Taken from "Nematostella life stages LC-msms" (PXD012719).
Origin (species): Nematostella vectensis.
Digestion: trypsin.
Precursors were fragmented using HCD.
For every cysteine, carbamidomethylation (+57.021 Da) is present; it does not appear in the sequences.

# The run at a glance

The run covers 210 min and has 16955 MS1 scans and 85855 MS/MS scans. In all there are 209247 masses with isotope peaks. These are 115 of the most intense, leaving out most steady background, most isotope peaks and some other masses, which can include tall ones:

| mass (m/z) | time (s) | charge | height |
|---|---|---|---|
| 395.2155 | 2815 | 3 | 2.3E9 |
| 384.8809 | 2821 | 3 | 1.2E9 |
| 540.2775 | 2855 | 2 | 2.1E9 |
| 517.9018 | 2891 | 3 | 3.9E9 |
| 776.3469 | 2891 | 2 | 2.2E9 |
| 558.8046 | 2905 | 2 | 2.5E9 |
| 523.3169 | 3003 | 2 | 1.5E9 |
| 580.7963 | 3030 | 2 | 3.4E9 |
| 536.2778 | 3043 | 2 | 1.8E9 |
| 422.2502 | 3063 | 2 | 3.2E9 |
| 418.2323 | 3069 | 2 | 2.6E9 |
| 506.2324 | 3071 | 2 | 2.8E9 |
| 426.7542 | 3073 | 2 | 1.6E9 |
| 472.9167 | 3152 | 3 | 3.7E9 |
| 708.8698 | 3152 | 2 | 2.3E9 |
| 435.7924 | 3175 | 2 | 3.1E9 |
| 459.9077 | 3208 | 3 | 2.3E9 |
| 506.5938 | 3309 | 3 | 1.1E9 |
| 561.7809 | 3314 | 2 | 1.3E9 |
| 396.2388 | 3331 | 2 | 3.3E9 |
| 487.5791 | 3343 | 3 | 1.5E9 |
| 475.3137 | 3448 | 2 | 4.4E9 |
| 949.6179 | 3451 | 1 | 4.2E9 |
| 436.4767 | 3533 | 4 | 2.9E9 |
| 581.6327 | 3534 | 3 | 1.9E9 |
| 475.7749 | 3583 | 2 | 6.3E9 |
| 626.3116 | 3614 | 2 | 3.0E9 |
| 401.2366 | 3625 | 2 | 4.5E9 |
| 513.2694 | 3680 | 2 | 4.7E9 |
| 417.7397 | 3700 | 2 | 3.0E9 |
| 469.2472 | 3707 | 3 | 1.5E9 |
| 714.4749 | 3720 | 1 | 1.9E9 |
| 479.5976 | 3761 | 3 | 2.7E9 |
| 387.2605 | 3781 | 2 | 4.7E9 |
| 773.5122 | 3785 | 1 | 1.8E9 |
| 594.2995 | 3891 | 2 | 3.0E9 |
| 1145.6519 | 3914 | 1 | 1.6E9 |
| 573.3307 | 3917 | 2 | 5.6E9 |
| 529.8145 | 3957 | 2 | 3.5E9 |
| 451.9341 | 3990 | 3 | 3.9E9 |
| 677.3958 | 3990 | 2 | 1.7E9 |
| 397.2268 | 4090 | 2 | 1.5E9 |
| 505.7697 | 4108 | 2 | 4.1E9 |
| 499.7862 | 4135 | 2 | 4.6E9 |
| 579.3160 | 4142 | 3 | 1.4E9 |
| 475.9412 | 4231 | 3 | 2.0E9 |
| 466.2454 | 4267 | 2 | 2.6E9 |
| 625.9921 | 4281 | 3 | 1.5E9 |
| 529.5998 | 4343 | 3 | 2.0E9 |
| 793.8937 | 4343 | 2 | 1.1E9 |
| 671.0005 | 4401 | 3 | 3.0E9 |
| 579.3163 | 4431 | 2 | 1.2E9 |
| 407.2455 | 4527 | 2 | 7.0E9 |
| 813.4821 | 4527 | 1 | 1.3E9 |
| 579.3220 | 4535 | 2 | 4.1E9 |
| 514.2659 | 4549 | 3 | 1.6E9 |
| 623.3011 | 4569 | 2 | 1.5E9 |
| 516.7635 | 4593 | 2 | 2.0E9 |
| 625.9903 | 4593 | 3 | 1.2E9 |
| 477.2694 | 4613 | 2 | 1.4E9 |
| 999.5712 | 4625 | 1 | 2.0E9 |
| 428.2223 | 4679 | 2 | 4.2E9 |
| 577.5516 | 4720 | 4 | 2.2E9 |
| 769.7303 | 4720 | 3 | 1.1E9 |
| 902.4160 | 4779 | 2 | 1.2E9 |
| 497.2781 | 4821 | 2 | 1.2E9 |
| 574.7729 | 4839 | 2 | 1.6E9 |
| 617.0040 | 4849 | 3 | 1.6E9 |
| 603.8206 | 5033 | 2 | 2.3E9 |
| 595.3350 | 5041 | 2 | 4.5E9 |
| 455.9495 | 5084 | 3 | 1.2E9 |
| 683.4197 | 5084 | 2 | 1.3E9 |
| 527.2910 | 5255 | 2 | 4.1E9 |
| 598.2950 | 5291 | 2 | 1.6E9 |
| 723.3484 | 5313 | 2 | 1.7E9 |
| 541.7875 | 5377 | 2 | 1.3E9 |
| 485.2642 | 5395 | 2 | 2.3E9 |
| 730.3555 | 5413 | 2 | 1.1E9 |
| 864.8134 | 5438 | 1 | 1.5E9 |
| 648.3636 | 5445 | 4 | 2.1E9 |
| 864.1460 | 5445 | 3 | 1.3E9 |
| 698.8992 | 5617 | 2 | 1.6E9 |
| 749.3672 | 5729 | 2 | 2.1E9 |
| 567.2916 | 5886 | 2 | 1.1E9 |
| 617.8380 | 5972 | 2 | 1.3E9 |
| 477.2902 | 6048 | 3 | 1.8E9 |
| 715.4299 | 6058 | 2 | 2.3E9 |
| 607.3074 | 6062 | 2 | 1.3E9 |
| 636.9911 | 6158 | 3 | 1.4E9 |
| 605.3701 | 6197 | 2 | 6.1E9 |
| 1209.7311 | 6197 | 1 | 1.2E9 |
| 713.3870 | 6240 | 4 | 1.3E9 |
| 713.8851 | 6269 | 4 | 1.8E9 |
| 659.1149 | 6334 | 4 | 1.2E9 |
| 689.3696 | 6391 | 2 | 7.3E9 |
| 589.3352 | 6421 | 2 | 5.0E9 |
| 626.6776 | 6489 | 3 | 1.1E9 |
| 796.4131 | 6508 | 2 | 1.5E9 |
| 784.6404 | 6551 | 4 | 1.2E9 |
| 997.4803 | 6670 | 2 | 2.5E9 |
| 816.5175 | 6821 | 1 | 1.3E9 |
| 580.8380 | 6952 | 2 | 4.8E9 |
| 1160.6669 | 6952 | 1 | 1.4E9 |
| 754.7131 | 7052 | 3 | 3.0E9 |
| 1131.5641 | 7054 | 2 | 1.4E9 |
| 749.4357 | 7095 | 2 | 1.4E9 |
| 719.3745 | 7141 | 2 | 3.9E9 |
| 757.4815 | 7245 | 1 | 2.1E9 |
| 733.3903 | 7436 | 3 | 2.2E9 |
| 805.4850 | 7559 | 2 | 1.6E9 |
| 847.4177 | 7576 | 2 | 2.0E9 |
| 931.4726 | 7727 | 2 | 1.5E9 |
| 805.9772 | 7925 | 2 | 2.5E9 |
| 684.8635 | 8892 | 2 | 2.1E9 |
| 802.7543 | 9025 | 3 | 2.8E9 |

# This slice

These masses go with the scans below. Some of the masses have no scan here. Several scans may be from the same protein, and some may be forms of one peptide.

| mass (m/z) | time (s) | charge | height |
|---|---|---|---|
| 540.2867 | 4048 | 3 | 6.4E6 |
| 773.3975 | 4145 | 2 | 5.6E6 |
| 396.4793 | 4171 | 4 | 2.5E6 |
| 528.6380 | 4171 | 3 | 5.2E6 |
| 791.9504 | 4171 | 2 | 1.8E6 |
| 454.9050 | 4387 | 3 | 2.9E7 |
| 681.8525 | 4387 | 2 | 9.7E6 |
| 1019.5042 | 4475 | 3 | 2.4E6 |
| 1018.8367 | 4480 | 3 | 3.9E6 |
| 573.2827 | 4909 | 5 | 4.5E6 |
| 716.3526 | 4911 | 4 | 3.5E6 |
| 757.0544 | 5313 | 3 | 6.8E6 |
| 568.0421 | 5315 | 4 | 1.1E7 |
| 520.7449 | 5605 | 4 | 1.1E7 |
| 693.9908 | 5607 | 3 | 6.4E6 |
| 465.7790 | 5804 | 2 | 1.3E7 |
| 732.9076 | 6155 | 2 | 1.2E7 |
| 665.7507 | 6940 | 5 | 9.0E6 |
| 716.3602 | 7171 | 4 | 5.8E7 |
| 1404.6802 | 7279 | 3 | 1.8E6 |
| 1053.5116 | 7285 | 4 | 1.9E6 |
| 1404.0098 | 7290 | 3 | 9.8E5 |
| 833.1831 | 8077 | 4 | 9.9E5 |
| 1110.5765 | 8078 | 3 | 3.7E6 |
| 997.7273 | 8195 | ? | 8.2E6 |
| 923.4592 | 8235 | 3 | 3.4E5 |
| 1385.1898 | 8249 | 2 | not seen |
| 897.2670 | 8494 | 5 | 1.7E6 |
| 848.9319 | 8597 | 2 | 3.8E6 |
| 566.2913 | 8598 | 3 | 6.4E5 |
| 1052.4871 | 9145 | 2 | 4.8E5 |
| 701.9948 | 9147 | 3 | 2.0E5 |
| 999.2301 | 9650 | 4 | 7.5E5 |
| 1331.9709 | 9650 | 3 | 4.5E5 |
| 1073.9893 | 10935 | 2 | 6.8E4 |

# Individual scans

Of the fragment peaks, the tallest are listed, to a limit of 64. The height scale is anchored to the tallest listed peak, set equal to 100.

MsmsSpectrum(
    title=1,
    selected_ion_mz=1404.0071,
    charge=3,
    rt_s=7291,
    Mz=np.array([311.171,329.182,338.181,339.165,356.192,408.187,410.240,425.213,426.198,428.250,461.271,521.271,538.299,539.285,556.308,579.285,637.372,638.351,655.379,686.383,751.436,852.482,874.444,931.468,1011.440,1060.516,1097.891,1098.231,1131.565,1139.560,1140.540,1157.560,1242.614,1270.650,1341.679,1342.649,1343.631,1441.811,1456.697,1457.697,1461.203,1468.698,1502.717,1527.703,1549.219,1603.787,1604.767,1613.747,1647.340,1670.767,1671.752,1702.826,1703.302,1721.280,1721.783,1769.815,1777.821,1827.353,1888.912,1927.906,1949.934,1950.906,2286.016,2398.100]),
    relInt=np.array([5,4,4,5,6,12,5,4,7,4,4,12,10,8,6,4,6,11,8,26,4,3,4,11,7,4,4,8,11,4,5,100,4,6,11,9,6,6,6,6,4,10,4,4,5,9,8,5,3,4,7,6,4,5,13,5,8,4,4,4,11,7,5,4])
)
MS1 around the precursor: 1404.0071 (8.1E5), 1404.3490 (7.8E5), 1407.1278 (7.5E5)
Marked peaks: y(11) 1157.56; y(6) 686.38; y(32)²⁺ 1721.78; y(13) 1341.68; b(6)-NH3 638.35; y(9) 931.47; b(5)-H2O 538.30; y(15) 1603.79; b(5)-NH3 539.29; b(6) 655.38; b(4)-NH3 426.20; y(14) iso1 1457.70; y(14) 1456.70; y(12) 1270.65; b(3) 356.19; y(16) 1702.83; b(5) 556.31; b(6)-H2O 637.37; b(3)-NH3 339.17; y(29)²⁺ 1549.22; int QSL-H2O 311.17; y(33)-NH3²⁺ 1769.82; y(30)²⁺ 1613.75; y(11)-NH3 1140.54; b(4)-H2O 425.21; y(11)²⁺ 579.29; y(11)-H2O 1139.56; y(8) 874.44; y(17) 1888.91; y(36)²⁺ 1927.91; y(10) 1060.52; int VQSL 428.25; int QSL 329.18; b(7)-NH3 751.44; b(3)-H2O 338.18; y(4) 461.27; b(8)-NH3 852.48
Hits:
1. QVQSLVLTDEGNQIAEN(+0.98)GSHEAWVFDAIPEGGMPQSNIK	0.60
2. QVQSLVLTDEGN(+0.98)QIAENGSHEAWVFDAIPEGGMPQSNIK	0.15
3. QVQSLVLTDEGNQ(+0.98)IAENGSHEAWVFDAIPEGGMPQSNIK	0.05
4. QVQSLVLTDEGNQIAENGSHEAWVFDAIPEGGMPQSNIK at M+1	0.05
5. another sequence or form	0.15
Protein: phenylalanine--tRNA ligase (NEMVEDRAFT_v1g172762, A7SP79)

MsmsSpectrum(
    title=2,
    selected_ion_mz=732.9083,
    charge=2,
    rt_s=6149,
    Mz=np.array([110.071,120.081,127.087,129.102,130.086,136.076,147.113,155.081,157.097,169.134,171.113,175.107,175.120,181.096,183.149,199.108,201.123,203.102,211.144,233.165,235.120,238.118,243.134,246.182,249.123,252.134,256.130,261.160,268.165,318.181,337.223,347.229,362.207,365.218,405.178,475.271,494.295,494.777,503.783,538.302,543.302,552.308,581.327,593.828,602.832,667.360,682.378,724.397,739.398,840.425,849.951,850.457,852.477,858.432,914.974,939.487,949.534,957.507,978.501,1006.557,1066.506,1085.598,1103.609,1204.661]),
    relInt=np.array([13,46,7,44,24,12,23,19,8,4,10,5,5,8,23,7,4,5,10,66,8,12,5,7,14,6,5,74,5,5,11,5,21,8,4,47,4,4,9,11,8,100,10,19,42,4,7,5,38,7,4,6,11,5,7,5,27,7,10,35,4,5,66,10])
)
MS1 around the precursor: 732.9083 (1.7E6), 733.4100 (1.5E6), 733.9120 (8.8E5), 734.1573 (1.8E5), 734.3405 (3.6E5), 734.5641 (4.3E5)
Marked peaks: y(11)²⁺ 552.31; b(2) 261.16; a(2) 233.17; y(11) 1103.61; y(9)²⁺ 475.27; imm(F) 120.08; y(1)-H2O 129.10; y(12)²⁺ 602.83; y(7) 739.40; y(10) 1006.56; y(9) 949.53; y(1)-NH3 130.09; y(1) 147.11; int PL-CO 183.15; b(3) 362.21; int PG 155.08; y(12)-H2O²⁺ 593.83; int FT 249.12; int TPG-H2O 238.12; y(8) 852.48; int PL 211.14; y(5) 581.33; y(12) 1204.66; int LG 171.11; y(10)²⁺ 503.78; int PGPL 365.22; int TP-H2O 181.10; y(11)-H2O²⁺ 543.30; y(2) 246.18; y(6) 682.38; int PG-CO 127.09; int TP 199.11; int PGP 252.13; y(11)-H2O 1085.60; int TPG 256.13; int GPL 268.17; y(3) 347.23; p-NH3²⁺ 724.40; y(13)-H2O²⁺ 667.36; int TV 201.12; y(4) 494.30; y(10)-H2O²⁺ 494.78
Hits:
1. LFTPGPLGTSFTVK	0.99
Protein: Alanine--glyoxylate aminotransferase (NEMVEDRAFT_v1g170730, A7SHM7)

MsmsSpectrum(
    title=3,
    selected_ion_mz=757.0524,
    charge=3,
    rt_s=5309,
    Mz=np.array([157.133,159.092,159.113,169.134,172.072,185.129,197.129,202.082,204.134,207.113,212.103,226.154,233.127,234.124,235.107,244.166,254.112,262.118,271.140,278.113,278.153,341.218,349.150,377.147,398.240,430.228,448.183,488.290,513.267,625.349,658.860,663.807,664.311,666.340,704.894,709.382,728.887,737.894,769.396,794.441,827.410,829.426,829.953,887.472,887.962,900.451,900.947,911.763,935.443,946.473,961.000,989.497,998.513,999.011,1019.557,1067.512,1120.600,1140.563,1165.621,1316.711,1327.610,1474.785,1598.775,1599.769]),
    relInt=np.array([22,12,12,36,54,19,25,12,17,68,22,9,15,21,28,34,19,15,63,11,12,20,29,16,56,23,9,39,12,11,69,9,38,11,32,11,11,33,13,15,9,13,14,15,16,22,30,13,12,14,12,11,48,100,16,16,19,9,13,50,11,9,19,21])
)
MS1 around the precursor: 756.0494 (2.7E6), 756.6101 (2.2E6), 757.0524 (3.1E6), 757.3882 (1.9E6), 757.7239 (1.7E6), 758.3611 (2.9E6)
Marked peaks: y(12)²⁺ 658.86; a(2) 207.11; y(12) 1316.71; y(4) 488.29; y(14)²⁺ 737.89; b(3) 349.15; b(2) 235.11; y(10) 1120.60; int NFD 377.15; y(15)²⁺ 794.44; y(17)²⁺ 887.47; y(16)²⁺ 829.95; y(2) 278.15; y(18)²⁺ 961.00; y(13)²⁺ 709.38; y(14)-H2O²⁺ 728.89; y(5) 625.35; int NFDA 448.18; y(14) 1474.79
Hits:
1. AYNFDALGTPVTSGHLHPLMK	0.99
Protein: phenylalanine--tRNA ligase (NEMVEDRAFT_v1g172762, A7SP79)

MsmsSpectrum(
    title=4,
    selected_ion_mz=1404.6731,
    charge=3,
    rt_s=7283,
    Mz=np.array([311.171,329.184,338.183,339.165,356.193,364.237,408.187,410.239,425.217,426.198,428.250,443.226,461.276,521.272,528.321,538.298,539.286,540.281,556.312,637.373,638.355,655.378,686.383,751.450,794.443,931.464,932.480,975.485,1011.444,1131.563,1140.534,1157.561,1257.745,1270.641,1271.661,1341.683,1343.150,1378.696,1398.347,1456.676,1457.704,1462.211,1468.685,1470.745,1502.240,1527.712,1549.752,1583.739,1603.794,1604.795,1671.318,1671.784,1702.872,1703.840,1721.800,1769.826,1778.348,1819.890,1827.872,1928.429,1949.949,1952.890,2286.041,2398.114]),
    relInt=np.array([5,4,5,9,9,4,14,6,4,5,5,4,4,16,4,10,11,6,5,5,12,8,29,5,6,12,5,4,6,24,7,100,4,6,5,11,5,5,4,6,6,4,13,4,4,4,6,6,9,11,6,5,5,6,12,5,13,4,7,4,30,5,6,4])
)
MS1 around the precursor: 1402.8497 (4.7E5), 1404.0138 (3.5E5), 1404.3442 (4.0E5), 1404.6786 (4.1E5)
Marked peaks: y(11) 1157.56; y(6) 686.38; y(33)²⁺ 1778.35; b(6)-NH3 638.36; y(32)²⁺ 1721.80; y(9) 931.46; y(13) 1341.68; y(15) iso1 1604.80; b(5)-NH3 539.29; b(5)-H2O 538.30; b(3)-NH3 339.17; y(15) 1603.79; b(3) 356.19; b(6) 655.38; y(34)²⁺ 1827.87; y(11)-NH3 1140.53; int PQSNI 540.28; y(12) 1270.64; b(4)-NH3 426.20; y(16) 1702.87; int QSL-H2O 311.17; int VQSL 428.25; b(5) 556.31; b(6)-H2O 637.37; b(3)-H2O 338.18; y(33)-NH3²⁺ 1769.83; p-NH3³⁺ 1398.35; y(4) 461.28; b(4)-H2O 425.22; int QSL 329.18; b(4) 443.23
Hits:
1. QVQSLVLTDEGNQIAEN(+0.98)GSHEAWVFDAIPEGGMPQSNIK at M+2	0.70
2. QVQSLVLTDEGN(+0.98)QIAENGSHEAWVFDAIPEGGMPQSNIK at M+2	0.15
3. another sequence or form	0.15
Protein: phenylalanine--tRNA ligase (NEMVEDRAFT_v1g172762, A7SP79)

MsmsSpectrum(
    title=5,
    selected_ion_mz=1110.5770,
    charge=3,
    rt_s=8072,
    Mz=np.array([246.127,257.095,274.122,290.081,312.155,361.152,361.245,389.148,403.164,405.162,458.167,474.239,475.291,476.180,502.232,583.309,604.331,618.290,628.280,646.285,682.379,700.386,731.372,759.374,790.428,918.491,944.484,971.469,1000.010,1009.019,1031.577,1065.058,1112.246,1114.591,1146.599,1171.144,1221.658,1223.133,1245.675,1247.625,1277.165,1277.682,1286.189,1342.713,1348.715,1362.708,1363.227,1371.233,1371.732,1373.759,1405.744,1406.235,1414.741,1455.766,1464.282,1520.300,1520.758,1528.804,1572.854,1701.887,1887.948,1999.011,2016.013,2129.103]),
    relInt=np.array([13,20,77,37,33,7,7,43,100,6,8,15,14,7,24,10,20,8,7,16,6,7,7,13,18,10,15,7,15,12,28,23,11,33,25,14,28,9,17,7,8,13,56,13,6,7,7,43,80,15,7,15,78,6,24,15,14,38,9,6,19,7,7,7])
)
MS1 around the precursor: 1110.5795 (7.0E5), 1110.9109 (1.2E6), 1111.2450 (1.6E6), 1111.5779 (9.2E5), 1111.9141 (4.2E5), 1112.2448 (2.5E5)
Marked peaks: b(3) 403.16; y(25)²⁺ iso1 1371.73; y(26)²⁺ 1414.74; b(2) 274.12; y(23)²⁺ 1286.19; int CEV 389.15; y(25)²⁺ 1371.23; y(28)²⁺ 1528.80; int CE 290.08; y(20)²⁺ 1114.59; y(22)²⁺ 1221.66; y(9) 1031.58; y(10) 1146.60; y(27)²⁺ 1464.28; b(4) 502.23; y(19)²⁺ 1065.06; y(5) 604.33; y(17) 1887.95; y(7) 790.43; y(11) 1245.68; b(6) 646.29; a(4) 474.24; y(28)-NH3²⁺ 1520.30; y(17)²⁺ 944.48; y(26)-NH3²⁺ 1406.24; y(18)-NH3²⁺ 1000.01; y(12) 1373.76; y(21)²⁺ 1171.14; y(4) 475.29; b(7) 759.37; y(23)-NH3²⁺ 1277.68; y(24)²⁺ 1342.71; a(2) 246.13; y(8) 918.49; y(14) 1572.85; a(6) 618.29; y(23)-H2O²⁺ 1277.17; y(19) 2129.10; y(25)-NH3²⁺ 1362.71; y(3) 361.25; b(6)-H2O 628.28; y(18)-NH3 1999.01; y(26)-H2O²⁺ 1405.74; y(18) 2016.01; int CEVS 476.18; a(7) 731.37; y(27)-NH3²⁺ 1455.77; y(15) 1701.89
Hits:
1. ICEVSGIETIVLQGEEAQKVDLQSVENTLK	0.99
Protein: Alanine--glyoxylate aminotransferase (NEMVEDRAFT_v1g170730, A7SHM7)

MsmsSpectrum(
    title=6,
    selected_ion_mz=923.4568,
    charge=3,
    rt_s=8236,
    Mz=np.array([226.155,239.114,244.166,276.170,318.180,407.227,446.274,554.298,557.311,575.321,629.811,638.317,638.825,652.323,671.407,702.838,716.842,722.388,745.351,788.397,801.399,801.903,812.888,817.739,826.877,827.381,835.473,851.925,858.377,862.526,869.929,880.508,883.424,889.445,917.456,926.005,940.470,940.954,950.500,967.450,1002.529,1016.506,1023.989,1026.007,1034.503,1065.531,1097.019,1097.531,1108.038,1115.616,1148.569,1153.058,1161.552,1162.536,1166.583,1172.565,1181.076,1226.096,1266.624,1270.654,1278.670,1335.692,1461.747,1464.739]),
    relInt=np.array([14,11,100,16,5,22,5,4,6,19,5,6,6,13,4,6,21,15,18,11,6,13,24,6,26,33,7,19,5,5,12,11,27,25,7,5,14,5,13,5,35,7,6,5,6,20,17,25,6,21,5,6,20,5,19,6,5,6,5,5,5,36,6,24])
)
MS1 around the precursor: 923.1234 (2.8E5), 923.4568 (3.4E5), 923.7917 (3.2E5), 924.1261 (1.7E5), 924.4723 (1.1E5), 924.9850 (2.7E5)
Marked peaks: y(2) 244.17; y(11) 1335.69; y(8) 1002.53; b(14)²⁺ iso1 827.38; b(15)²⁺ 883.42; b(14)²⁺ 826.88; y(7) 889.45; y(12) 1464.74; y(3) 407.23; y(9) 1115.62; b(12)²⁺ 716.84; b(9) 1065.53; y(19)²⁺ 1161.55; b(10) 1166.58; y(14)²⁺ 851.93; b(5) 575.32; b(13)²⁺ 745.35; y(18)²⁺ 1097.02; int FK 276.17; b(6) 722.39; y(2)-H2O 226.16; b(8) 950.50; b(11)²⁺ 652.32; y(13)²⁺ iso1 801.90; y(6) 788.40; int TH 239.11; b(7) 835.47; p-NH3³⁺ 917.46; b(5)-H2O 557.31; y(13)²⁺ 801.40; b(20)-NH3²⁺ 1172.57; y(10) 1278.67; b(3) 318.18; b(10)-H2O 1148.57; b(4) 446.27; b(20)²⁺ 1181.08; y(4) 554.30
Hits:
1. LGFKEFLDDTHEGYIITSFFYPK at M+1	0.99
Protein: Alanine--glyoxylate aminotransferase (NEMVEDRAFT_v1g170730, A7SHM7)

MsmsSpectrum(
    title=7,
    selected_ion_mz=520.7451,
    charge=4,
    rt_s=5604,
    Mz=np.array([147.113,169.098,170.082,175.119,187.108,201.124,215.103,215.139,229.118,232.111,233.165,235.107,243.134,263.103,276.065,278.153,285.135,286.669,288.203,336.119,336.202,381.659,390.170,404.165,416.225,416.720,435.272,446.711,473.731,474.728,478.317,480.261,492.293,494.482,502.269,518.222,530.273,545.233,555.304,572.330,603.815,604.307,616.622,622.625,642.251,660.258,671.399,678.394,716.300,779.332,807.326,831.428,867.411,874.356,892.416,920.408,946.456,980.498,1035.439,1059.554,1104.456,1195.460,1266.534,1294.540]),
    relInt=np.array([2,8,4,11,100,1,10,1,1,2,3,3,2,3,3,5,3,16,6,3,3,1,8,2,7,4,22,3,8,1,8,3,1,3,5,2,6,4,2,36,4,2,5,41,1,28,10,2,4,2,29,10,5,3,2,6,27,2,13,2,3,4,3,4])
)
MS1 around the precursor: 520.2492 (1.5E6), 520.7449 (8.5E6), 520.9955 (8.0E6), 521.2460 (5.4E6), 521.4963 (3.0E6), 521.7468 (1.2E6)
Marked peaks: a(2) 187.11; y(15)³⁺ 622.63; y(4) 572.33; y(7) 946.46; y(3) 435.27; y(4)²⁺ 286.67; y(1) 175.12; y(5) 671.40; y(6) 831.43; b(2) 215.10; y(7)²⁺ 473.73; y(8)²⁺ 530.27; y(2) 288.20; y(4)-NH3²⁺ 278.15; y(5)²⁺ 336.20; int DF-CO 235.11; int DF 263.10; b(8) 874.36; int HF 285.14; int DC 276.07; y(4)-NH3 555.30; int ID-CO 201.12; int ID 229.12
Hits:
1. DVGSRDEDFIDCVHFIR	0.99
Protein: Alanine--glyoxylate aminotransferase (NEMVEDRAFT_v1g170730, A7SHM7)

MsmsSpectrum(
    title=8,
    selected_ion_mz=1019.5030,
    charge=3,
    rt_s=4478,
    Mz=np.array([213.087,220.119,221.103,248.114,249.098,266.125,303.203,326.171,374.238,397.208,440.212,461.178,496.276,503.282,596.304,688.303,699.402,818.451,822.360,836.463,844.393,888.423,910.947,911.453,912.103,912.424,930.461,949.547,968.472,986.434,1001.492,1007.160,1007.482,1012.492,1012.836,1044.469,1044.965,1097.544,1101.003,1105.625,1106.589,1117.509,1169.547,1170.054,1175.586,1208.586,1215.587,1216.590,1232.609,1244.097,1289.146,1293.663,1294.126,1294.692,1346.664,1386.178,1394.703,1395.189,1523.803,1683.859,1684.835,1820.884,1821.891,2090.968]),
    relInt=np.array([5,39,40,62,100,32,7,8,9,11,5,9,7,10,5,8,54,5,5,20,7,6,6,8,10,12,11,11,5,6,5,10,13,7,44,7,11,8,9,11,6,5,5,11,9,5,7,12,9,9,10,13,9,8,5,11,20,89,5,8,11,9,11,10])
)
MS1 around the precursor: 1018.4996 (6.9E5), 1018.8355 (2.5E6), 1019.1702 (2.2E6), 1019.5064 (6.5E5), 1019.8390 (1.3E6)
Marked peaks: b(2)-NH3 249.10; y(26)²⁺ 1395.19; b(2)-H2O 248.11; y(7) 699.40; p-H2O³⁺ 1012.84; b(2) 266.13; y(8) 836.46; b(11)-H2O 1216.59; y(9) 949.55; int PVEA 397.21; b(19)-NH3²⁺ 1044.97; y(17) iso1 1821.89; y(11) 1105.63; y(26)³⁺ 930.46; b(21)-H2O²⁺ iso1 1170.05; y(26)-H2O²⁺ 1386.18; y(24)²⁺ 1289.15; y(5) 503.28; y(23)²⁺ 1232.61; y(4) 374.24; b(20)-H2O²⁺ 1101.00; b(4)-NH3 461.18; y(17) 1820.88; y(17)²⁺ iso1 911.45; int PDL 326.17; y(16) 1683.86; b(6)-H2O 688.30; y(3) 303.20; b(19)-H2O²⁺ 1044.47; b(8)-H2O 844.39; int PVEAV 496.28; y(17)²⁺ 910.95; b(21)-H2O²⁺ 1169.55; y(25)²⁺ 1346.66; y(8)-H2O 818.45; b(14)-NH3²⁺ 822.36; int PD 213.09; b(10)-H2O 1117.51; y(15) 1523.80
Hits:
1. QHPDLN(+0.98)GVCIVHCETSTGVIHPVEAVGK at M+2	0.75
2. QHPDLNGVCIVHCETSTGVIHPVEAVGK at M+3	0.15
A deamidated peptide is hard to tell from a heavier isotope of the unmodified one.
Protein: Alanine--glyoxylate aminotransferase (NEMVEDRAFT_v1g170730, A7SHM7)

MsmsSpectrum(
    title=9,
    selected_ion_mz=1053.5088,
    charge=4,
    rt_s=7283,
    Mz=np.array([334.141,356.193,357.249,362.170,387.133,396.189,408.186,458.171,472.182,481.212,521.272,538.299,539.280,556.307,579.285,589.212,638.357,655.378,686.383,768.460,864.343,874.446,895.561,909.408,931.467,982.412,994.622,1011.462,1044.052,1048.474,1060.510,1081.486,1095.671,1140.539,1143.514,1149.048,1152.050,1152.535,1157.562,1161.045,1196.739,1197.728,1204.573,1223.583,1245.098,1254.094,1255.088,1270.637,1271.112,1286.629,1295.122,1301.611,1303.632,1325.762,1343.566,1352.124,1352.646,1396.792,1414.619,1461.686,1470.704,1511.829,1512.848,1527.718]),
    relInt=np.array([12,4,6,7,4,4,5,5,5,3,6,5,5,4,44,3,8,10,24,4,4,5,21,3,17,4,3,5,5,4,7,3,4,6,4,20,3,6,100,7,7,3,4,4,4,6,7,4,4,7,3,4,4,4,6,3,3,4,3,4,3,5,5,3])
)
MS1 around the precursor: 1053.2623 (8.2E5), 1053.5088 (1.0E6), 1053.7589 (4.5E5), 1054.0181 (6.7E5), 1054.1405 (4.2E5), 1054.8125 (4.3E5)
Marked peaks: y(11) 1157.56; y(11)²⁺ 579.29; y(6) 686.38; y(9) 931.47; int FDA 334.14; b(6) 655.38; b(6)-NH3 638.36; int VFD 362.17; b(22)²⁺ 1161.05; y(10) 1060.51; y(11)-NH3 1140.54; b(23)²⁺ 1254.09; b(22)-NH3²⁺ 1152.54; b(5)-NH3 539.28; b(5)-H2O 538.30; y(8) 874.45; b(23)-H2O²⁺ 1245.10; b(7) 768.46; y(12) 1270.64; b(5) 556.31; b(3) 356.19; b(24)²⁺ 1303.63; b(27)-NH3²⁺ 1461.69; b(24)-NH3²⁺ 1295.12; b(22)-H2O²⁺ 1152.05
Hits:
1. QVQSLVLTDEGNQIAENGSHEAWVFDAIPEGGMPQSNIK at M+2	0.75
2. QVQSLVLTDEGNQIAEN(+0.98)GSHEAWVFDAIPEGGMPQSNIK at M+1	0.10
3. another sequence or form	0.15
A deamidated peptide is hard to tell from a heavier isotope of the unmodified one.
Protein: phenylalanine--tRNA ligase (NEMVEDRAFT_v1g172762, A7SP79)

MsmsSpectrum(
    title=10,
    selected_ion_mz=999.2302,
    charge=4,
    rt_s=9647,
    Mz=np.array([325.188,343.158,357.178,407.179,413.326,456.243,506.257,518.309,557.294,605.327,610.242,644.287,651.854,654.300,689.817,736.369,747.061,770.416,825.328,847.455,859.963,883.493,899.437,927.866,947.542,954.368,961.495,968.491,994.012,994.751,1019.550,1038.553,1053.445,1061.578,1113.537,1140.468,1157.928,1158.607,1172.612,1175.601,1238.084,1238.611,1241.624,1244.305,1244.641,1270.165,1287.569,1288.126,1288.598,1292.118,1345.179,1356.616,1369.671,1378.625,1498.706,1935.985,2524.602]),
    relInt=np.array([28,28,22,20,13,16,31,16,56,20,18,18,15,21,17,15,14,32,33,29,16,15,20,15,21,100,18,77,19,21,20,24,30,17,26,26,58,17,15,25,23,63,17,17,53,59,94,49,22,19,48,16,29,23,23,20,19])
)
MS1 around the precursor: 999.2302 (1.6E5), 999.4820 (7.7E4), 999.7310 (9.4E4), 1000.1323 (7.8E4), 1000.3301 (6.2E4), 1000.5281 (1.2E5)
Marked peaks: y(18)²⁺ 968.49; y(10)²⁺ 557.29; y(5) 506.26; y(13) 1369.67; int PLN 325.19; y(14) 1498.71; b(12) 1378.63; int NLE 357.18; b(11)²⁺ 654.30; y(6) 605.33; y(18) 1935.99; y(8) 899.44; y(11) 1241.62; b(12)²⁺ 689.82; y(7) 736.37
Hits:
1. MHTPNAFFFVDAMSSFGAVPLNLEGAQITYMVSSANK at M+1	0.90
Protein: Alanine--glyoxylate aminotransferase (NEMVEDRAFT_v1g170730, A7SHM7)

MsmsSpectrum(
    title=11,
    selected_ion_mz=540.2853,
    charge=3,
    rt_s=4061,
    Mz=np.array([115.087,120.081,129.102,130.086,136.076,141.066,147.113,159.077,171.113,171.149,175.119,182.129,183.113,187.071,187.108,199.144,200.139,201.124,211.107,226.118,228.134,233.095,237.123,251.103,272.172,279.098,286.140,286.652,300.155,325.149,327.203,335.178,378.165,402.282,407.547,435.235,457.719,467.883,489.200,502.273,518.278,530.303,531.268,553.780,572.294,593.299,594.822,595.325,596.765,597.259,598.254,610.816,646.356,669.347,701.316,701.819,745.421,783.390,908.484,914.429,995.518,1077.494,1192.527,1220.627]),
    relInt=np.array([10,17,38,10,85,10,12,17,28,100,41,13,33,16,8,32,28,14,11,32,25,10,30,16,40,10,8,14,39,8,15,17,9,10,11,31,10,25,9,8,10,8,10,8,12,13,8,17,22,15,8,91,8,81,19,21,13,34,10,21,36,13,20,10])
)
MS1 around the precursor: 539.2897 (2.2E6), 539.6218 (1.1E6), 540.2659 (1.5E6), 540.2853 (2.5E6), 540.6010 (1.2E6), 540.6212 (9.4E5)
Marked peaks: y(10)²⁺ 610.82; imm(Y) 136.08; y(1) 175.12; b(3) 300.16; y(8) 995.52; b(2) 171.11; y(6) 745.42; y(7) 908.48; y(10) 1220.63; y(3) 402.28; y(9)-NH3²⁺ 553.78; y(5) 646.36; int GEV 286.14
Hits:
1. LGEVPQSYVEDVKR	0.99
Protein: phenylalanine--tRNA ligase (NEMVEDRAFT_v1g172762, A7SP79)
Probable co-eluting peptide: VVQVDYMNPHYPR (3+, m/z 539.93): b(2) 199.14; y(2) 272.17; b(3) 327.20; y(3) 435.24; y(4) 572.29; y(5) 669.35; y(6) 783.39; y(7) 914.43; y(8) 1077.49; y(9) 1192.53

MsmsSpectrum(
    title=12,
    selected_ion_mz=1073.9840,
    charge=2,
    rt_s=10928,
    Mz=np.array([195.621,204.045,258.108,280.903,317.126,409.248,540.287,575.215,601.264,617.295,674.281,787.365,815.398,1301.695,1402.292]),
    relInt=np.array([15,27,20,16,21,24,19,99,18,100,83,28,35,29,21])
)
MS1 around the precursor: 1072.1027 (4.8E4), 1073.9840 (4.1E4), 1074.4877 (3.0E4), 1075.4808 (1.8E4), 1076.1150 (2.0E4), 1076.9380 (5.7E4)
Marked peaks: y(5) 617.30; b(4) 575.22; b(5) 674.28; y(7) 815.40; b(6) 787.37; b(1) 204.05; int IPTP 409.25; b(2) 317.13; y(2)-H2O 258.11; int PTPIM 540.29
Hits:
1. (+43.01)-CIEEVLADMDIPTPIMEQ	0.40
2. another sequence or form	0.60
Protein: Alanine--glyoxylate aminotransferase (NEMVEDRAFT_v1g170730, A7SHM7), if the peptide is right

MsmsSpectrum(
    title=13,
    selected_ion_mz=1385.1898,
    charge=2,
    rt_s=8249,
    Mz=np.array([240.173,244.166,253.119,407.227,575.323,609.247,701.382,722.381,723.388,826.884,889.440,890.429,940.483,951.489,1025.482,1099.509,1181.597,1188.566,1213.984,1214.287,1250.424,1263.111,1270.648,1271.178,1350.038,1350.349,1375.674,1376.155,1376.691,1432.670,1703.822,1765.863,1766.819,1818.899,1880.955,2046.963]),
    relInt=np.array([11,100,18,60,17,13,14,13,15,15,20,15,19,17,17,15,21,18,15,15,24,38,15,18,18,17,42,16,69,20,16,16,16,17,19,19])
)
Marked peaks: y(2) 244.17; y(3) 407.23; p-NH3²⁺ 1375.67; y(7) 889.44; b(12) 1432.67; b(5) 575.32; b(18)-NH3²⁺ 1025.48; b(15) 1765.86; b(6) iso1 723.39; b(14)²⁺ 826.88; b(6) 722.38
Hits:
1. LGFKEFLDDTHEGYIITSFFYPK at M+2	0.90
Protein: Alanine--glyoxylate aminotransferase (NEMVEDRAFT_v1g170730, A7SHM7)

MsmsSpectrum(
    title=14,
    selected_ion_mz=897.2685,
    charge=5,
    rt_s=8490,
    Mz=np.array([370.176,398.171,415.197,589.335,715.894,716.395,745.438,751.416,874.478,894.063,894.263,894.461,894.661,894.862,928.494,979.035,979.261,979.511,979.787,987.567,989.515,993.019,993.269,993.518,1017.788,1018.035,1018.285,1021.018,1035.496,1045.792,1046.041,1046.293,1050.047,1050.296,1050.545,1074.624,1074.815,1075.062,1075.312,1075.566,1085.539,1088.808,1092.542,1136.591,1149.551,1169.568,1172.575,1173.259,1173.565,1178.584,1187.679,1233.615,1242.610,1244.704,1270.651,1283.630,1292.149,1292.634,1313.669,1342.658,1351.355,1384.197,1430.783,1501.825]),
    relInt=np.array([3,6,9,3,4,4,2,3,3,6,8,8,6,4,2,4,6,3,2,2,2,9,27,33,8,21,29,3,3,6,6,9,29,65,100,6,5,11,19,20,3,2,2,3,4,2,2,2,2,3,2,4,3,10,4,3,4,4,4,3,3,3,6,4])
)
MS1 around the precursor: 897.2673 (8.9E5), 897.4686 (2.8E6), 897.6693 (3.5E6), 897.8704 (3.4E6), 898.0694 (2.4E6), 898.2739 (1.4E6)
Marked peaks: y(11) 1244.70; b(3) 415.20; y(12) 1430.78; y(12)²⁺ iso1 716.40; y(12)²⁺ 715.89; y(13) 1501.83; y(13)²⁺ 751.42; y(30)³⁺ 1136.59; y(7) 874.48; y(5) 589.34; b(23)-NH3²⁺ 1283.63; y(10) 1187.68; y(8) 987.57; y(6) 745.44
Hits:
1. WVEVGNSGVFRPEMLRPMGLPDDVSVIAWGLSLERPTMIK	0.90
Protein: phenylalanine--tRNA ligase (NEMVEDRAFT_v1g172762, A7SP79)

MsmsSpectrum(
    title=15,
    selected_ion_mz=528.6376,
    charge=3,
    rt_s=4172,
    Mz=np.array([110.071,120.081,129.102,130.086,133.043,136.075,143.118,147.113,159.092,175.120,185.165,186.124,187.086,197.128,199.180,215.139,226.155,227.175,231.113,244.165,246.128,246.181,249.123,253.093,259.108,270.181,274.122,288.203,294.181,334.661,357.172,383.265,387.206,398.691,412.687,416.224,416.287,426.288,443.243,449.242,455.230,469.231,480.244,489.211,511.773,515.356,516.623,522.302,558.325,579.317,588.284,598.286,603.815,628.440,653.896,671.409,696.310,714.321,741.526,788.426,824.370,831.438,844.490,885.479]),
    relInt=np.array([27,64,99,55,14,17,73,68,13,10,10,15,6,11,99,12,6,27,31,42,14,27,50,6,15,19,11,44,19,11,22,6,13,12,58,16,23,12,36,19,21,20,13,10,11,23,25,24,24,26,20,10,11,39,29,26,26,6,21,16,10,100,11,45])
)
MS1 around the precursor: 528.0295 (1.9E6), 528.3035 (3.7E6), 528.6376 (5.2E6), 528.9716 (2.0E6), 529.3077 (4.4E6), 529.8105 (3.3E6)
Marked peaks: y(1)-H2O 129.10; y(1) 147.11; imm(F) 120.08; b(7)-H2O²⁺ 412.69; y(1)-NH3 130.09; a(2) 249.12; y(6) 628.44; y(12)²⁺ 653.90; imm(H) 110.07; y(2) 246.18; b(6)-H2O 696.31; p-H2O³⁺ 522.30; y(5) 515.36; y(4) 416.29; y(7) 741.53; b(8)-H2O²⁺ 469.23; int IVG 270.18; b(2)-H2O 259.11; b(11)-H2O²⁺ 603.82; b(7)-H2O 824.37; int IIVG 383.27; b(6) 714.32
Hits:
1. EFGKDHQIIVGLVK at M+1	0.99
Protein: phenylalanine--tRNA ligase (NEMVEDRAFT_v1g172762, A7SP79)

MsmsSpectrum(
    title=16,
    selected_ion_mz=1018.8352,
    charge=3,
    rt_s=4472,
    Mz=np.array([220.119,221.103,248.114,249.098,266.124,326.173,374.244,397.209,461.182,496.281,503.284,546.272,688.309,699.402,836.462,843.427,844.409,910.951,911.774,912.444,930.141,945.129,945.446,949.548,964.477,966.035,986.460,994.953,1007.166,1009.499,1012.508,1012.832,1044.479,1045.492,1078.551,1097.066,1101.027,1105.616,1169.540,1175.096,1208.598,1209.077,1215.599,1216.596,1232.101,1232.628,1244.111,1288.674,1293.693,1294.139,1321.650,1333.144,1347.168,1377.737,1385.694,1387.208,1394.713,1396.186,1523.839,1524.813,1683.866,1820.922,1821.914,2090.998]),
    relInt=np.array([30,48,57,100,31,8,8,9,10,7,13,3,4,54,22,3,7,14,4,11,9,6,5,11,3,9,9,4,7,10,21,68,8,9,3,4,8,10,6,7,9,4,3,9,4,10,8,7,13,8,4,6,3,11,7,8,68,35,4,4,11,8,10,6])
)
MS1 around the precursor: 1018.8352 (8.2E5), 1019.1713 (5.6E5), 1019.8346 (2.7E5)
Marked peaks: b(2)-NH3 249.10; p-NH3³⁺ 1012.83; y(26)²⁺ 1394.71; b(2)-H2O 248.11; y(7) 699.40; b(2) 266.12; y(8) 836.46; p-H2O³⁺ 1012.51; y(17)²⁺ 910.95; y(13) 1293.69; y(5) 503.28; y(16) 1683.87; y(9) 949.55; y(14)-NH3 1377.74; b(4)-NH3 461.18; y(11) 1105.62; y(17) iso1 1821.91; b(11)-NH3 1216.60; int PVEA 397.21; b(19)-NH3²⁺ 1044.48; y(17) 1820.92; b(20)-NH3²⁺ 1101.03; int PDL 326.17; y(4) 374.24; b(8)-NH3 844.41; y(26)-H2O²⁺ 1385.69; y(24)²⁺ 1288.67; int PVEAV 496.28; y(22)²⁺ 1175.10; b(21)-NH3²⁺ 1169.54; y(23)²⁺ 1232.10; b(6)-NH3 688.31; b(8)-H2O 843.43; b(11)-H2O 1215.60
Hits:
1. QHPDLNGVCIVHCETSTGVIHPVEAVGK at M+1	0.90
Protein: Alanine--glyoxylate aminotransferase (NEMVEDRAFT_v1g170730, A7SHM7)

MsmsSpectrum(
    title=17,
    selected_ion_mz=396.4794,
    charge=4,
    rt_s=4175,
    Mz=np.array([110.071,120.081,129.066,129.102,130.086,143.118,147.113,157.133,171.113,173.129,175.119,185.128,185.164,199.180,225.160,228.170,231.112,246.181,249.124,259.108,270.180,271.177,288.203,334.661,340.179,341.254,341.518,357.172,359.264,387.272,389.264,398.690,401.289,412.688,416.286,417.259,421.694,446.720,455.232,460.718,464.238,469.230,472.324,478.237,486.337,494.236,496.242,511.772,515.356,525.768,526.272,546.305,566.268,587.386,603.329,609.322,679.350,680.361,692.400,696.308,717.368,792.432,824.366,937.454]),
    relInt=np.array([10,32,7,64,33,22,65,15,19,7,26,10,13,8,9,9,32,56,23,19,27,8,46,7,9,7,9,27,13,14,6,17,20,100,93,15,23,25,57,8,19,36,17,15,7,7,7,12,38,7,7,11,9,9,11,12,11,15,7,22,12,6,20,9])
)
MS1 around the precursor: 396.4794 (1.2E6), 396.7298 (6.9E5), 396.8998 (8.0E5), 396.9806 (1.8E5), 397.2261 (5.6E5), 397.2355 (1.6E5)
Marked peaks: b(7)-H2O²⁺ 412.69; y(4) 416.29; y(1) 147.11; y(1)-H2O 129.10; y(2) 246.18; y(5) 515.36; b(8)-H2O²⁺ 469.23; y(1)-NH3 130.09; imm(F) 120.08; int IVG 270.18; a(2) 249.12; b(7)²⁺ 421.69; int GL-CO 143.12; b(6)-H2O 696.31; b(7)-H2O 824.37; b(2)-H2O 259.11; int GL 171.11; y(11)³⁺ 417.26; b(8)²⁺ 478.24; y(3) 359.26; imm(H) 110.07; y(2)-H2O 228.17; b(8)-H2O 937.45; b(9)-H2O²⁺ iso1 526.27; b(9)-H2O²⁺ 525.77; y(3)-H2O 341.25; int DHQI 494.24
Hits:
1. EFGKDHQIIVGLVK	0.99
Protein: phenylalanine--tRNA ligase (NEMVEDRAFT_v1g172762, A7SP79)

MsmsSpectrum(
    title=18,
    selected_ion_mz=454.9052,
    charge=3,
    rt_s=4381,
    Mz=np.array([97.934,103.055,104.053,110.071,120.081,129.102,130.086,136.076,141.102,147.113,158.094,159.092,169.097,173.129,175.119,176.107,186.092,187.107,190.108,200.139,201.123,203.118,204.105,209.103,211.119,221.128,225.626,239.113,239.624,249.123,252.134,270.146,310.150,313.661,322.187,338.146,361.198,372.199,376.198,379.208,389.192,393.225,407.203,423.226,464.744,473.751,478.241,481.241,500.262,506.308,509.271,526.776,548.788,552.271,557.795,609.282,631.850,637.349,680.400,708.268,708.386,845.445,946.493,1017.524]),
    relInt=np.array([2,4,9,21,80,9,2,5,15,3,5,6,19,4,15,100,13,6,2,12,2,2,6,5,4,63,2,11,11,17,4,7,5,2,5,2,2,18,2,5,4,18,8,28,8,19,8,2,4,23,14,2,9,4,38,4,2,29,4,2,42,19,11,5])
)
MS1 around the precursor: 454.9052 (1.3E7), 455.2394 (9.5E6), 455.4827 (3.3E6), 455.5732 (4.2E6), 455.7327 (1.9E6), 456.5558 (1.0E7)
Marked peaks: imm(F) 120.08; a(2) 221.13; y(6) 708.39; y(10)²⁺ 557.80; y(5) 637.35; y(7)²⁺ 423.23; y(4) 506.31; imm(H) 110.07; y(8)²⁺ 473.75; int PA 169.10; y(7) 845.45; y(10)³⁺ 372.20; y(3) 393.23; b(2) 249.12; y(1) 175.12; int PA-CO 141.10; y(9)²⁺ 509.27; y(8) 946.49; int TH 239.11; y(10)-H2O²⁺ 548.79; imm(M) 104.05; int PATHA 478.24; y(8)-H2O²⁺ 464.74; int PATH 407.20; int TPA 270.15; int ATH 310.15; y(1)-NH3 158.09; y(9) 1017.52; int HA 209.10; y(2) 322.19; y(9)-H2O²⁺ 500.26; int PATHAM 609.28; int TH-CO 211.12; int TPA-H2O 252.13; y(3)-NH3 376.20
Hits:
1. FTPATHAMLAFR	0.99
Protein: Alanine--glyoxylate aminotransferase (NEMVEDRAFT_v1g170730, A7SHM7)

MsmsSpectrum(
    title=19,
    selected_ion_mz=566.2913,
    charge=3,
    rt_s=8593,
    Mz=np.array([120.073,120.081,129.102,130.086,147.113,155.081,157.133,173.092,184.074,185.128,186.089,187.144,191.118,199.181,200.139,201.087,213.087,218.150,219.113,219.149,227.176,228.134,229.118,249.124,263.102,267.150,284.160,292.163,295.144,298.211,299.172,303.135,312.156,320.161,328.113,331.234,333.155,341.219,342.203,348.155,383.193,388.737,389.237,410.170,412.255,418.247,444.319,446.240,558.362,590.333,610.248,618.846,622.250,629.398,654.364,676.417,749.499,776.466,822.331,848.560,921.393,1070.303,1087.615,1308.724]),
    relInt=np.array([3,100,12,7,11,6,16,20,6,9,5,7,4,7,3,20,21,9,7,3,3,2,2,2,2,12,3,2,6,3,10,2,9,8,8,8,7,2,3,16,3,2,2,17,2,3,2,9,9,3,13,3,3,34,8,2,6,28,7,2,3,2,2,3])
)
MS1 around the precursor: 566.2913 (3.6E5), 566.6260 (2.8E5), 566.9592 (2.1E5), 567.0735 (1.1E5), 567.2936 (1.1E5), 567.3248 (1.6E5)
Marked peaks: imm(F) 120.08; y(6) 629.40; y(7) 776.47; int DP 213.09; a(2) 173.09; b(2) 201.09; int FFD 410.17; int IA-CO 157.13; b(3) 348.16; b(5) 610.25; y(1)-H2O 129.10; int FF-CO 267.15; y(1) 147.11; int ANL 299.17; y(5) 558.36; int PDV 312.16; y(2) 218.15; int FANL 446.24; int IA 185.13; int DPD 328.11; a(3) 320.16; y(3) 331.23; b(7) 822.33; int FAN 333.16; int LI-CO 199.18; int FA 219.11; y(1)-NH3 130.09; int FF 295.14; int AN 186.09; int FA-CO 191.12; y(2)-H2O 200.14; int LIA 298.21; b(8) 921.39; int LI 227.18; y(10) 1087.62; int FD 263.10; y(4) 444.32; int NL 228.13; y(7)²⁺ 388.74; int NLI 341.22; int ANLI 412.26
Hits:
1. AEFFDPDVFANLIAK	0.99
Protein: alpha-L-fucosidase (NEMVEDRAFT_v1g120822, A7SJT4)

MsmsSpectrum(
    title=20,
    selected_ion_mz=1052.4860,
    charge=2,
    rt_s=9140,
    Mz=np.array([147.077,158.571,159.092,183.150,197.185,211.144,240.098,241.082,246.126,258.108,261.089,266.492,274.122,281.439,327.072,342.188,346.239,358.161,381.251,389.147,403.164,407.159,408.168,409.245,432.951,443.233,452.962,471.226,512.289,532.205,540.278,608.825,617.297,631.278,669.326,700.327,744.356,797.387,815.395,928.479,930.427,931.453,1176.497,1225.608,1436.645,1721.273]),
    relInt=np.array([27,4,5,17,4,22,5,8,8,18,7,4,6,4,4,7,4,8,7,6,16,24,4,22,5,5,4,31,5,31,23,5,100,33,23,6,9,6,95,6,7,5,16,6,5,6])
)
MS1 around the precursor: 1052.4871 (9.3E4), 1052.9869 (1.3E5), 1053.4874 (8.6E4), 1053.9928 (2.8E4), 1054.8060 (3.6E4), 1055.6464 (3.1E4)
Marked peaks: y(5) 617.30; b(7) 815.40; b(5) 631.28; b(4) 532.21; int PIME 471.23; y(1) 147.08; y(3) 407.16; int PTPIME 669.33; int IPTP 409.25; int IP 211.14; y(2)-H2O 258.11; int IP-CO 183.15; b(3) 403.16; b(10) 1176.50; b(6) 744.36; a(2) 246.13; int EEV 358.16; int ME 261.09; b(8) 930.43; b(7)-H2O 797.39; b(2) 274.12; y(3)-H2O 389.15; y(6)-H2O 700.33; y(8) 928.48; int TPIM 443.23
Hits:
1. CIEEVLADMDIPTPIMEQ	0.99
Protein: Alanine--glyoxylate aminotransferase (NEMVEDRAFT_v1g170730, A7SHM7)

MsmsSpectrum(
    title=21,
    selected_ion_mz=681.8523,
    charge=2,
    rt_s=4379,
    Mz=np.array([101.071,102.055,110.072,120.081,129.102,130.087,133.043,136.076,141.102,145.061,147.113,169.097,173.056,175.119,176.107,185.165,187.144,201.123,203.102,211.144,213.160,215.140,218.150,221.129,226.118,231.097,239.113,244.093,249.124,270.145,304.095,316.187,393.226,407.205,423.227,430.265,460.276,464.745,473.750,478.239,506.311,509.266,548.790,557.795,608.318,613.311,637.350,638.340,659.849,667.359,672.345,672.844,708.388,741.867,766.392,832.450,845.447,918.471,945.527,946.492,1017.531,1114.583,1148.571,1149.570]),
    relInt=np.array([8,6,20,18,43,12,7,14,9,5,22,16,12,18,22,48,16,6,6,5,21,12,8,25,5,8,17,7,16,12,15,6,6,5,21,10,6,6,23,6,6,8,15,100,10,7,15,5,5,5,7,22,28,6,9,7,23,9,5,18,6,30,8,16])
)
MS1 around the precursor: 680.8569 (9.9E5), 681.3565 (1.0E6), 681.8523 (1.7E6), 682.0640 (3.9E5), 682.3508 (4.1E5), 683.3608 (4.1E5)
The same neutral mass as scan 18, at another charge and at about the same time. Shared peaks include that scan's y(6), y(7), y(7)²⁺, y(8), y(8)²⁺, y(9), y(9)²⁺ and y(10)²⁺.
Marked peaks: y(10)²⁺ 557.80; y(10) 1114.58; y(6) 708.39; a(2) 221.13; y(8)²⁺ 473.75; y(7) 845.45; p-H2O²⁺ 672.84; y(7)²⁺ 423.23; imm(H) 110.07; y(8) 946.49; imm(F) 120.08; y(1) 175.12; int TH 239.11; int PA 169.10; b(2) 249.12; y(10)-H2O²⁺ 548.79; y(5) 637.35; int TPA 270.15; y(11)²⁺ 608.32; int PA-CO 141.10; y(9)²⁺ 509.27; y(9) 1017.53; y(3) 393.23; y(4) 506.31; int PATHA 478.24; y(8)-H2O²⁺ 464.75; int PATH 407.21
Hits:
1. FTPATHAMLAFR	0.99
Protein: Alanine--glyoxylate aminotransferase (NEMVEDRAFT_v1g170730, A7SHM7)

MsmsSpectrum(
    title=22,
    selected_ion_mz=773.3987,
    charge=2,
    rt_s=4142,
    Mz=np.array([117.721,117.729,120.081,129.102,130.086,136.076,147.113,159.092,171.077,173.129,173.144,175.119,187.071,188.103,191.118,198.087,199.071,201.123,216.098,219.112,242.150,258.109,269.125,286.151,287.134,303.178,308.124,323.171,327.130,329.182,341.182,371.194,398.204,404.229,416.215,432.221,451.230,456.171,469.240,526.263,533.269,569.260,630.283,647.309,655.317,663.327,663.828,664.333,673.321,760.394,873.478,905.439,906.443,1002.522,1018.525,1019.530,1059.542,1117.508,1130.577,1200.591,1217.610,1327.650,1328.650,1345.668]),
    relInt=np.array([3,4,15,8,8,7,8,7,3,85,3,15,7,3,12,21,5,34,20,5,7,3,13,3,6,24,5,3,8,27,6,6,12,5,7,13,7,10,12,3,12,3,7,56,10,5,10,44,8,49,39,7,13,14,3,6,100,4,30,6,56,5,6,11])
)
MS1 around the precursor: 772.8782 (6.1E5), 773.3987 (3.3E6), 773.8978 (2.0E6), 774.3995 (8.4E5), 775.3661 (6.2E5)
Marked peaks: y(9) 1059.54; a(2) 173.13; y(11) 1217.61; y(5) 647.31; y(6) 760.39; y(12)-H2O²⁺ 664.33; y(7) 873.48; b(2) 201.12; y(10) 1130.58; b(3) 329.18; y(2) 303.18; int QS-H2O 198.09; int QS 216.10; y(1) 175.12; y(8) 1002.52; int QSA-H2O 269.13; y(3) 432.22; b(5)-H2O 469.24; y(4) 533.27; b(4)-H2O 398.20; y(12) 1345.67; b(7) 673.32; b(4) 416.22; int IQ 242.15; int GE 187.07; y(5)-NH3 630.28; int AGEL 371.19; y(12)-NH3 1328.65; int QSA 287.13; y(11)-NH3 1200.59; y(12)-H2O 1327.65; y(2)-NH3 286.15; int QS-CO 188.10; b(6)-H2O 526.26; int EQ 258.11
Hits:
1. SIQSAGELINTEQR	0.99
Protein: phenylalanine--tRNA ligase (NEMVEDRAFT_v1g172762, A7SP79)

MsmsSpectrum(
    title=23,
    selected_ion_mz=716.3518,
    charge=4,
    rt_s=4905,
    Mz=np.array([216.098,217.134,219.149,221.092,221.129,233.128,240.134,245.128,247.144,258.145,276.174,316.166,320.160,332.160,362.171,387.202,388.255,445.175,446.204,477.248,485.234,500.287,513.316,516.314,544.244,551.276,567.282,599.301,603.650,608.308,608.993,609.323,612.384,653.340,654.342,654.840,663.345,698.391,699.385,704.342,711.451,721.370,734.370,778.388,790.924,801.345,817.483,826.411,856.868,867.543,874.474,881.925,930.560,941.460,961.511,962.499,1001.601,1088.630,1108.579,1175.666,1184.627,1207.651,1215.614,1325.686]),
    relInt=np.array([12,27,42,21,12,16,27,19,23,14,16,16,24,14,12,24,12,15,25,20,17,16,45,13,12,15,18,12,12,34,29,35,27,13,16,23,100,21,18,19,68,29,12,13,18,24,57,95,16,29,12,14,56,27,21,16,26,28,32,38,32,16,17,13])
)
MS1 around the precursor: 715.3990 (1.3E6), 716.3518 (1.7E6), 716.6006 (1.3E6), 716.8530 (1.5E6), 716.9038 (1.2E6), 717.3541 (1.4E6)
Marked peaks: y(14)²⁺ 826.41; y(9) 1108.58; b(6) 721.37; y(16)²⁺ 941.46; y(8) 961.51; b(6)-NH3 704.34; b(2) 276.17; y(10) 1207.65; y(14)³⁺ 551.28; y(15)-H2O²⁺ 881.93; y(7) 874.47; y(12)²⁺ 734.37
Hits:
1. FKPAYNPYTEPSMEVFSYHEGLKK	0.90
Protein: phenylalanine--tRNA ligase (NEMVEDRAFT_v1g172762, A7SP79)

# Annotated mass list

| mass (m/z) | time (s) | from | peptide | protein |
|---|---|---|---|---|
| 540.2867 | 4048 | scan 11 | LGEVPQSYVEDVKR | phenylalanine--tRNA ligase (A7SP79) |
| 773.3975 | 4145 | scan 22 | SIQSAGELINTEQR | phenylalanine--tRNA ligase (A7SP79) |
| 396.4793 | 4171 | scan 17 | EFGKDHQIIVGLVK | phenylalanine--tRNA ligase (A7SP79) |
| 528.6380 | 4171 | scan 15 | EFGKDHQIIVGLVK at M+1 | phenylalanine--tRNA ligase (A7SP79) |
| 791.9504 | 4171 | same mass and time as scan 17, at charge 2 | EFGKDHQIIVGLVK | phenylalanine--tRNA ligase (A7SP79) |
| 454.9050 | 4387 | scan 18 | FTPATHAMLAFR | Alanine--glyoxylate aminotransferase (A7SHM7) |
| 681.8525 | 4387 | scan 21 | FTPATHAMLAFR | Alanine--glyoxylate aminotransferase (A7SHM7) |
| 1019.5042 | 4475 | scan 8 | QHPDLN(+0.98)GVCIVHCETSTGVIHPVEAVGK at M+2 (uncertain) | Alanine--glyoxylate aminotransferase (A7SHM7) |
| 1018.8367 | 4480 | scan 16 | QHPDLNGVCIVHCETSTGVIHPVEAVGK at M+1 | Alanine--glyoxylate aminotransferase (A7SHM7) |
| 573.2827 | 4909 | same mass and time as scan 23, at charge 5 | FKPAYNPYTEPSMEVFSYHEGLKK | phenylalanine--tRNA ligase (A7SP79) |
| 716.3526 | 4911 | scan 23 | FKPAYNPYTEPSMEVFSYHEGLKK | phenylalanine--tRNA ligase (A7SP79) |
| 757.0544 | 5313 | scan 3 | AYNFDALGTPVTSGHLHPLMK | phenylalanine--tRNA ligase (A7SP79) |
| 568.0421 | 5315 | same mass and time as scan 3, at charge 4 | AYNFDALGTPVTSGHLHPLMK | phenylalanine--tRNA ligase (A7SP79) |
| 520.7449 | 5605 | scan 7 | DVGSRDEDFIDCVHFIR | Alanine--glyoxylate aminotransferase (A7SHM7) |
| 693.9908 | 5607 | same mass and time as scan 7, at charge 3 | DVGSRDEDFIDCVHFIR | Alanine--glyoxylate aminotransferase (A7SHM7) |
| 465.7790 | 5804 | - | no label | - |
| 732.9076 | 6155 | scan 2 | LFTPGPLGTSFTVK | Alanine--glyoxylate aminotransferase (A7SHM7) |
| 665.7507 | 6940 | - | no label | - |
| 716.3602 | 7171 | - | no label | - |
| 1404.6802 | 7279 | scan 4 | QVQSLVLTDEGNQIAEN(+0.98)GSHEAWVFDAIPEGGMPQSNIK at M+2 (uncertain) | phenylalanine--tRNA ligase (A7SP79) |
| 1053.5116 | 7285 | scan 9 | QVQSLVLTDEGNQIAENGSHEAWVFDAIPEGGMPQSNIK at M+2 (uncertain) | phenylalanine--tRNA ligase (A7SP79) |
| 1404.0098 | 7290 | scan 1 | QVQSLVLTDEGNQIAEN(+0.98)GSHEAWVFDAIPEGGMPQSNIK (modification uncertain) | phenylalanine--tRNA ligase (A7SP79) |
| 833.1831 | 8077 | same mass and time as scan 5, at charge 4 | ICEVSGIETIVLQGEEAQKVDLQSVENTLK | Alanine--glyoxylate aminotransferase (A7SHM7) |
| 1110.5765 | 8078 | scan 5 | ICEVSGIETIVLQGEEAQKVDLQSVENTLK | Alanine--glyoxylate aminotransferase (A7SHM7) |
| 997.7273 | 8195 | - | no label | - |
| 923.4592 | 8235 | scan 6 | LGFKEFLDDTHEGYIITSFFYPK at M+1 | Alanine--glyoxylate aminotransferase (A7SHM7) |
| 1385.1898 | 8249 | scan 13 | LGFKEFLDDTHEGYIITSFFYPK at M+2 | Alanine--glyoxylate aminotransferase (A7SHM7) |
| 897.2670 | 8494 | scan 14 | WVEVGNSGVFRPEMLRPMGLPDDVSVIAWGLSLERPTMIK | phenylalanine--tRNA ligase (A7SP79) |
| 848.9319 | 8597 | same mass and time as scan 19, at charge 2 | AEFFDPDVFANLIAK | alpha-L-fucosidase (A7SJT4) |
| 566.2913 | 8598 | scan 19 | AEFFDPDVFANLIAK | alpha-L-fucosidase (A7SJT4) |
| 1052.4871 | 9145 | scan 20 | CIEEVLADMDIPTPIMEQ | Alanine--glyoxylate aminotransferase (A7SHM7) |
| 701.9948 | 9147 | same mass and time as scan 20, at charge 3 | CIEEVLADMDIPTPIMEQ | Alanine--glyoxylate aminotransferase (A7SHM7) |
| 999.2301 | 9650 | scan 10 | MHTPNAFFFVDAMSSFGAVPLNLEGAQITYMVSSANK at M+1 | Alanine--glyoxylate aminotransferase (A7SHM7) |
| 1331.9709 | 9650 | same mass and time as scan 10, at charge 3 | MHTPNAFFFVDAMSSFGAVPLNLEGAQITYMVSSANK at M+1 | Alanine--glyoxylate aminotransferase (A7SHM7) |
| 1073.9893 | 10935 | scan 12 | (+43.01)-CIEEVLADMDIPTPIMEQ (only a guess) | Alanine--glyoxylate aminotransferase (A7SHM7), if the peptide is right |

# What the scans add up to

- Scans 1, 3, 4, 9, 11, 14, 15, 17, 22 and 23: 7 peptides of phenylalanine--tRNA ligase (NEMVEDRAFT_v1g172762, A7SP79). These scans cover residues 28-94, 209-229, 287-300 and 407-470 of its 499 residues.
- Scans 2, 5, 6, 7, 8, 10, 13, 16, 18, 20 and 21: 8 peptides of Alanine--glyoxylate aminotransferase (NEMVEDRAFT_v1g170730, A7SHM7). These scans cover residues 54-67, 73-89, 146-203, 207-243, 290-301, 334-356 and 406-423 of its 423 residues. Scan 12 may belong here too.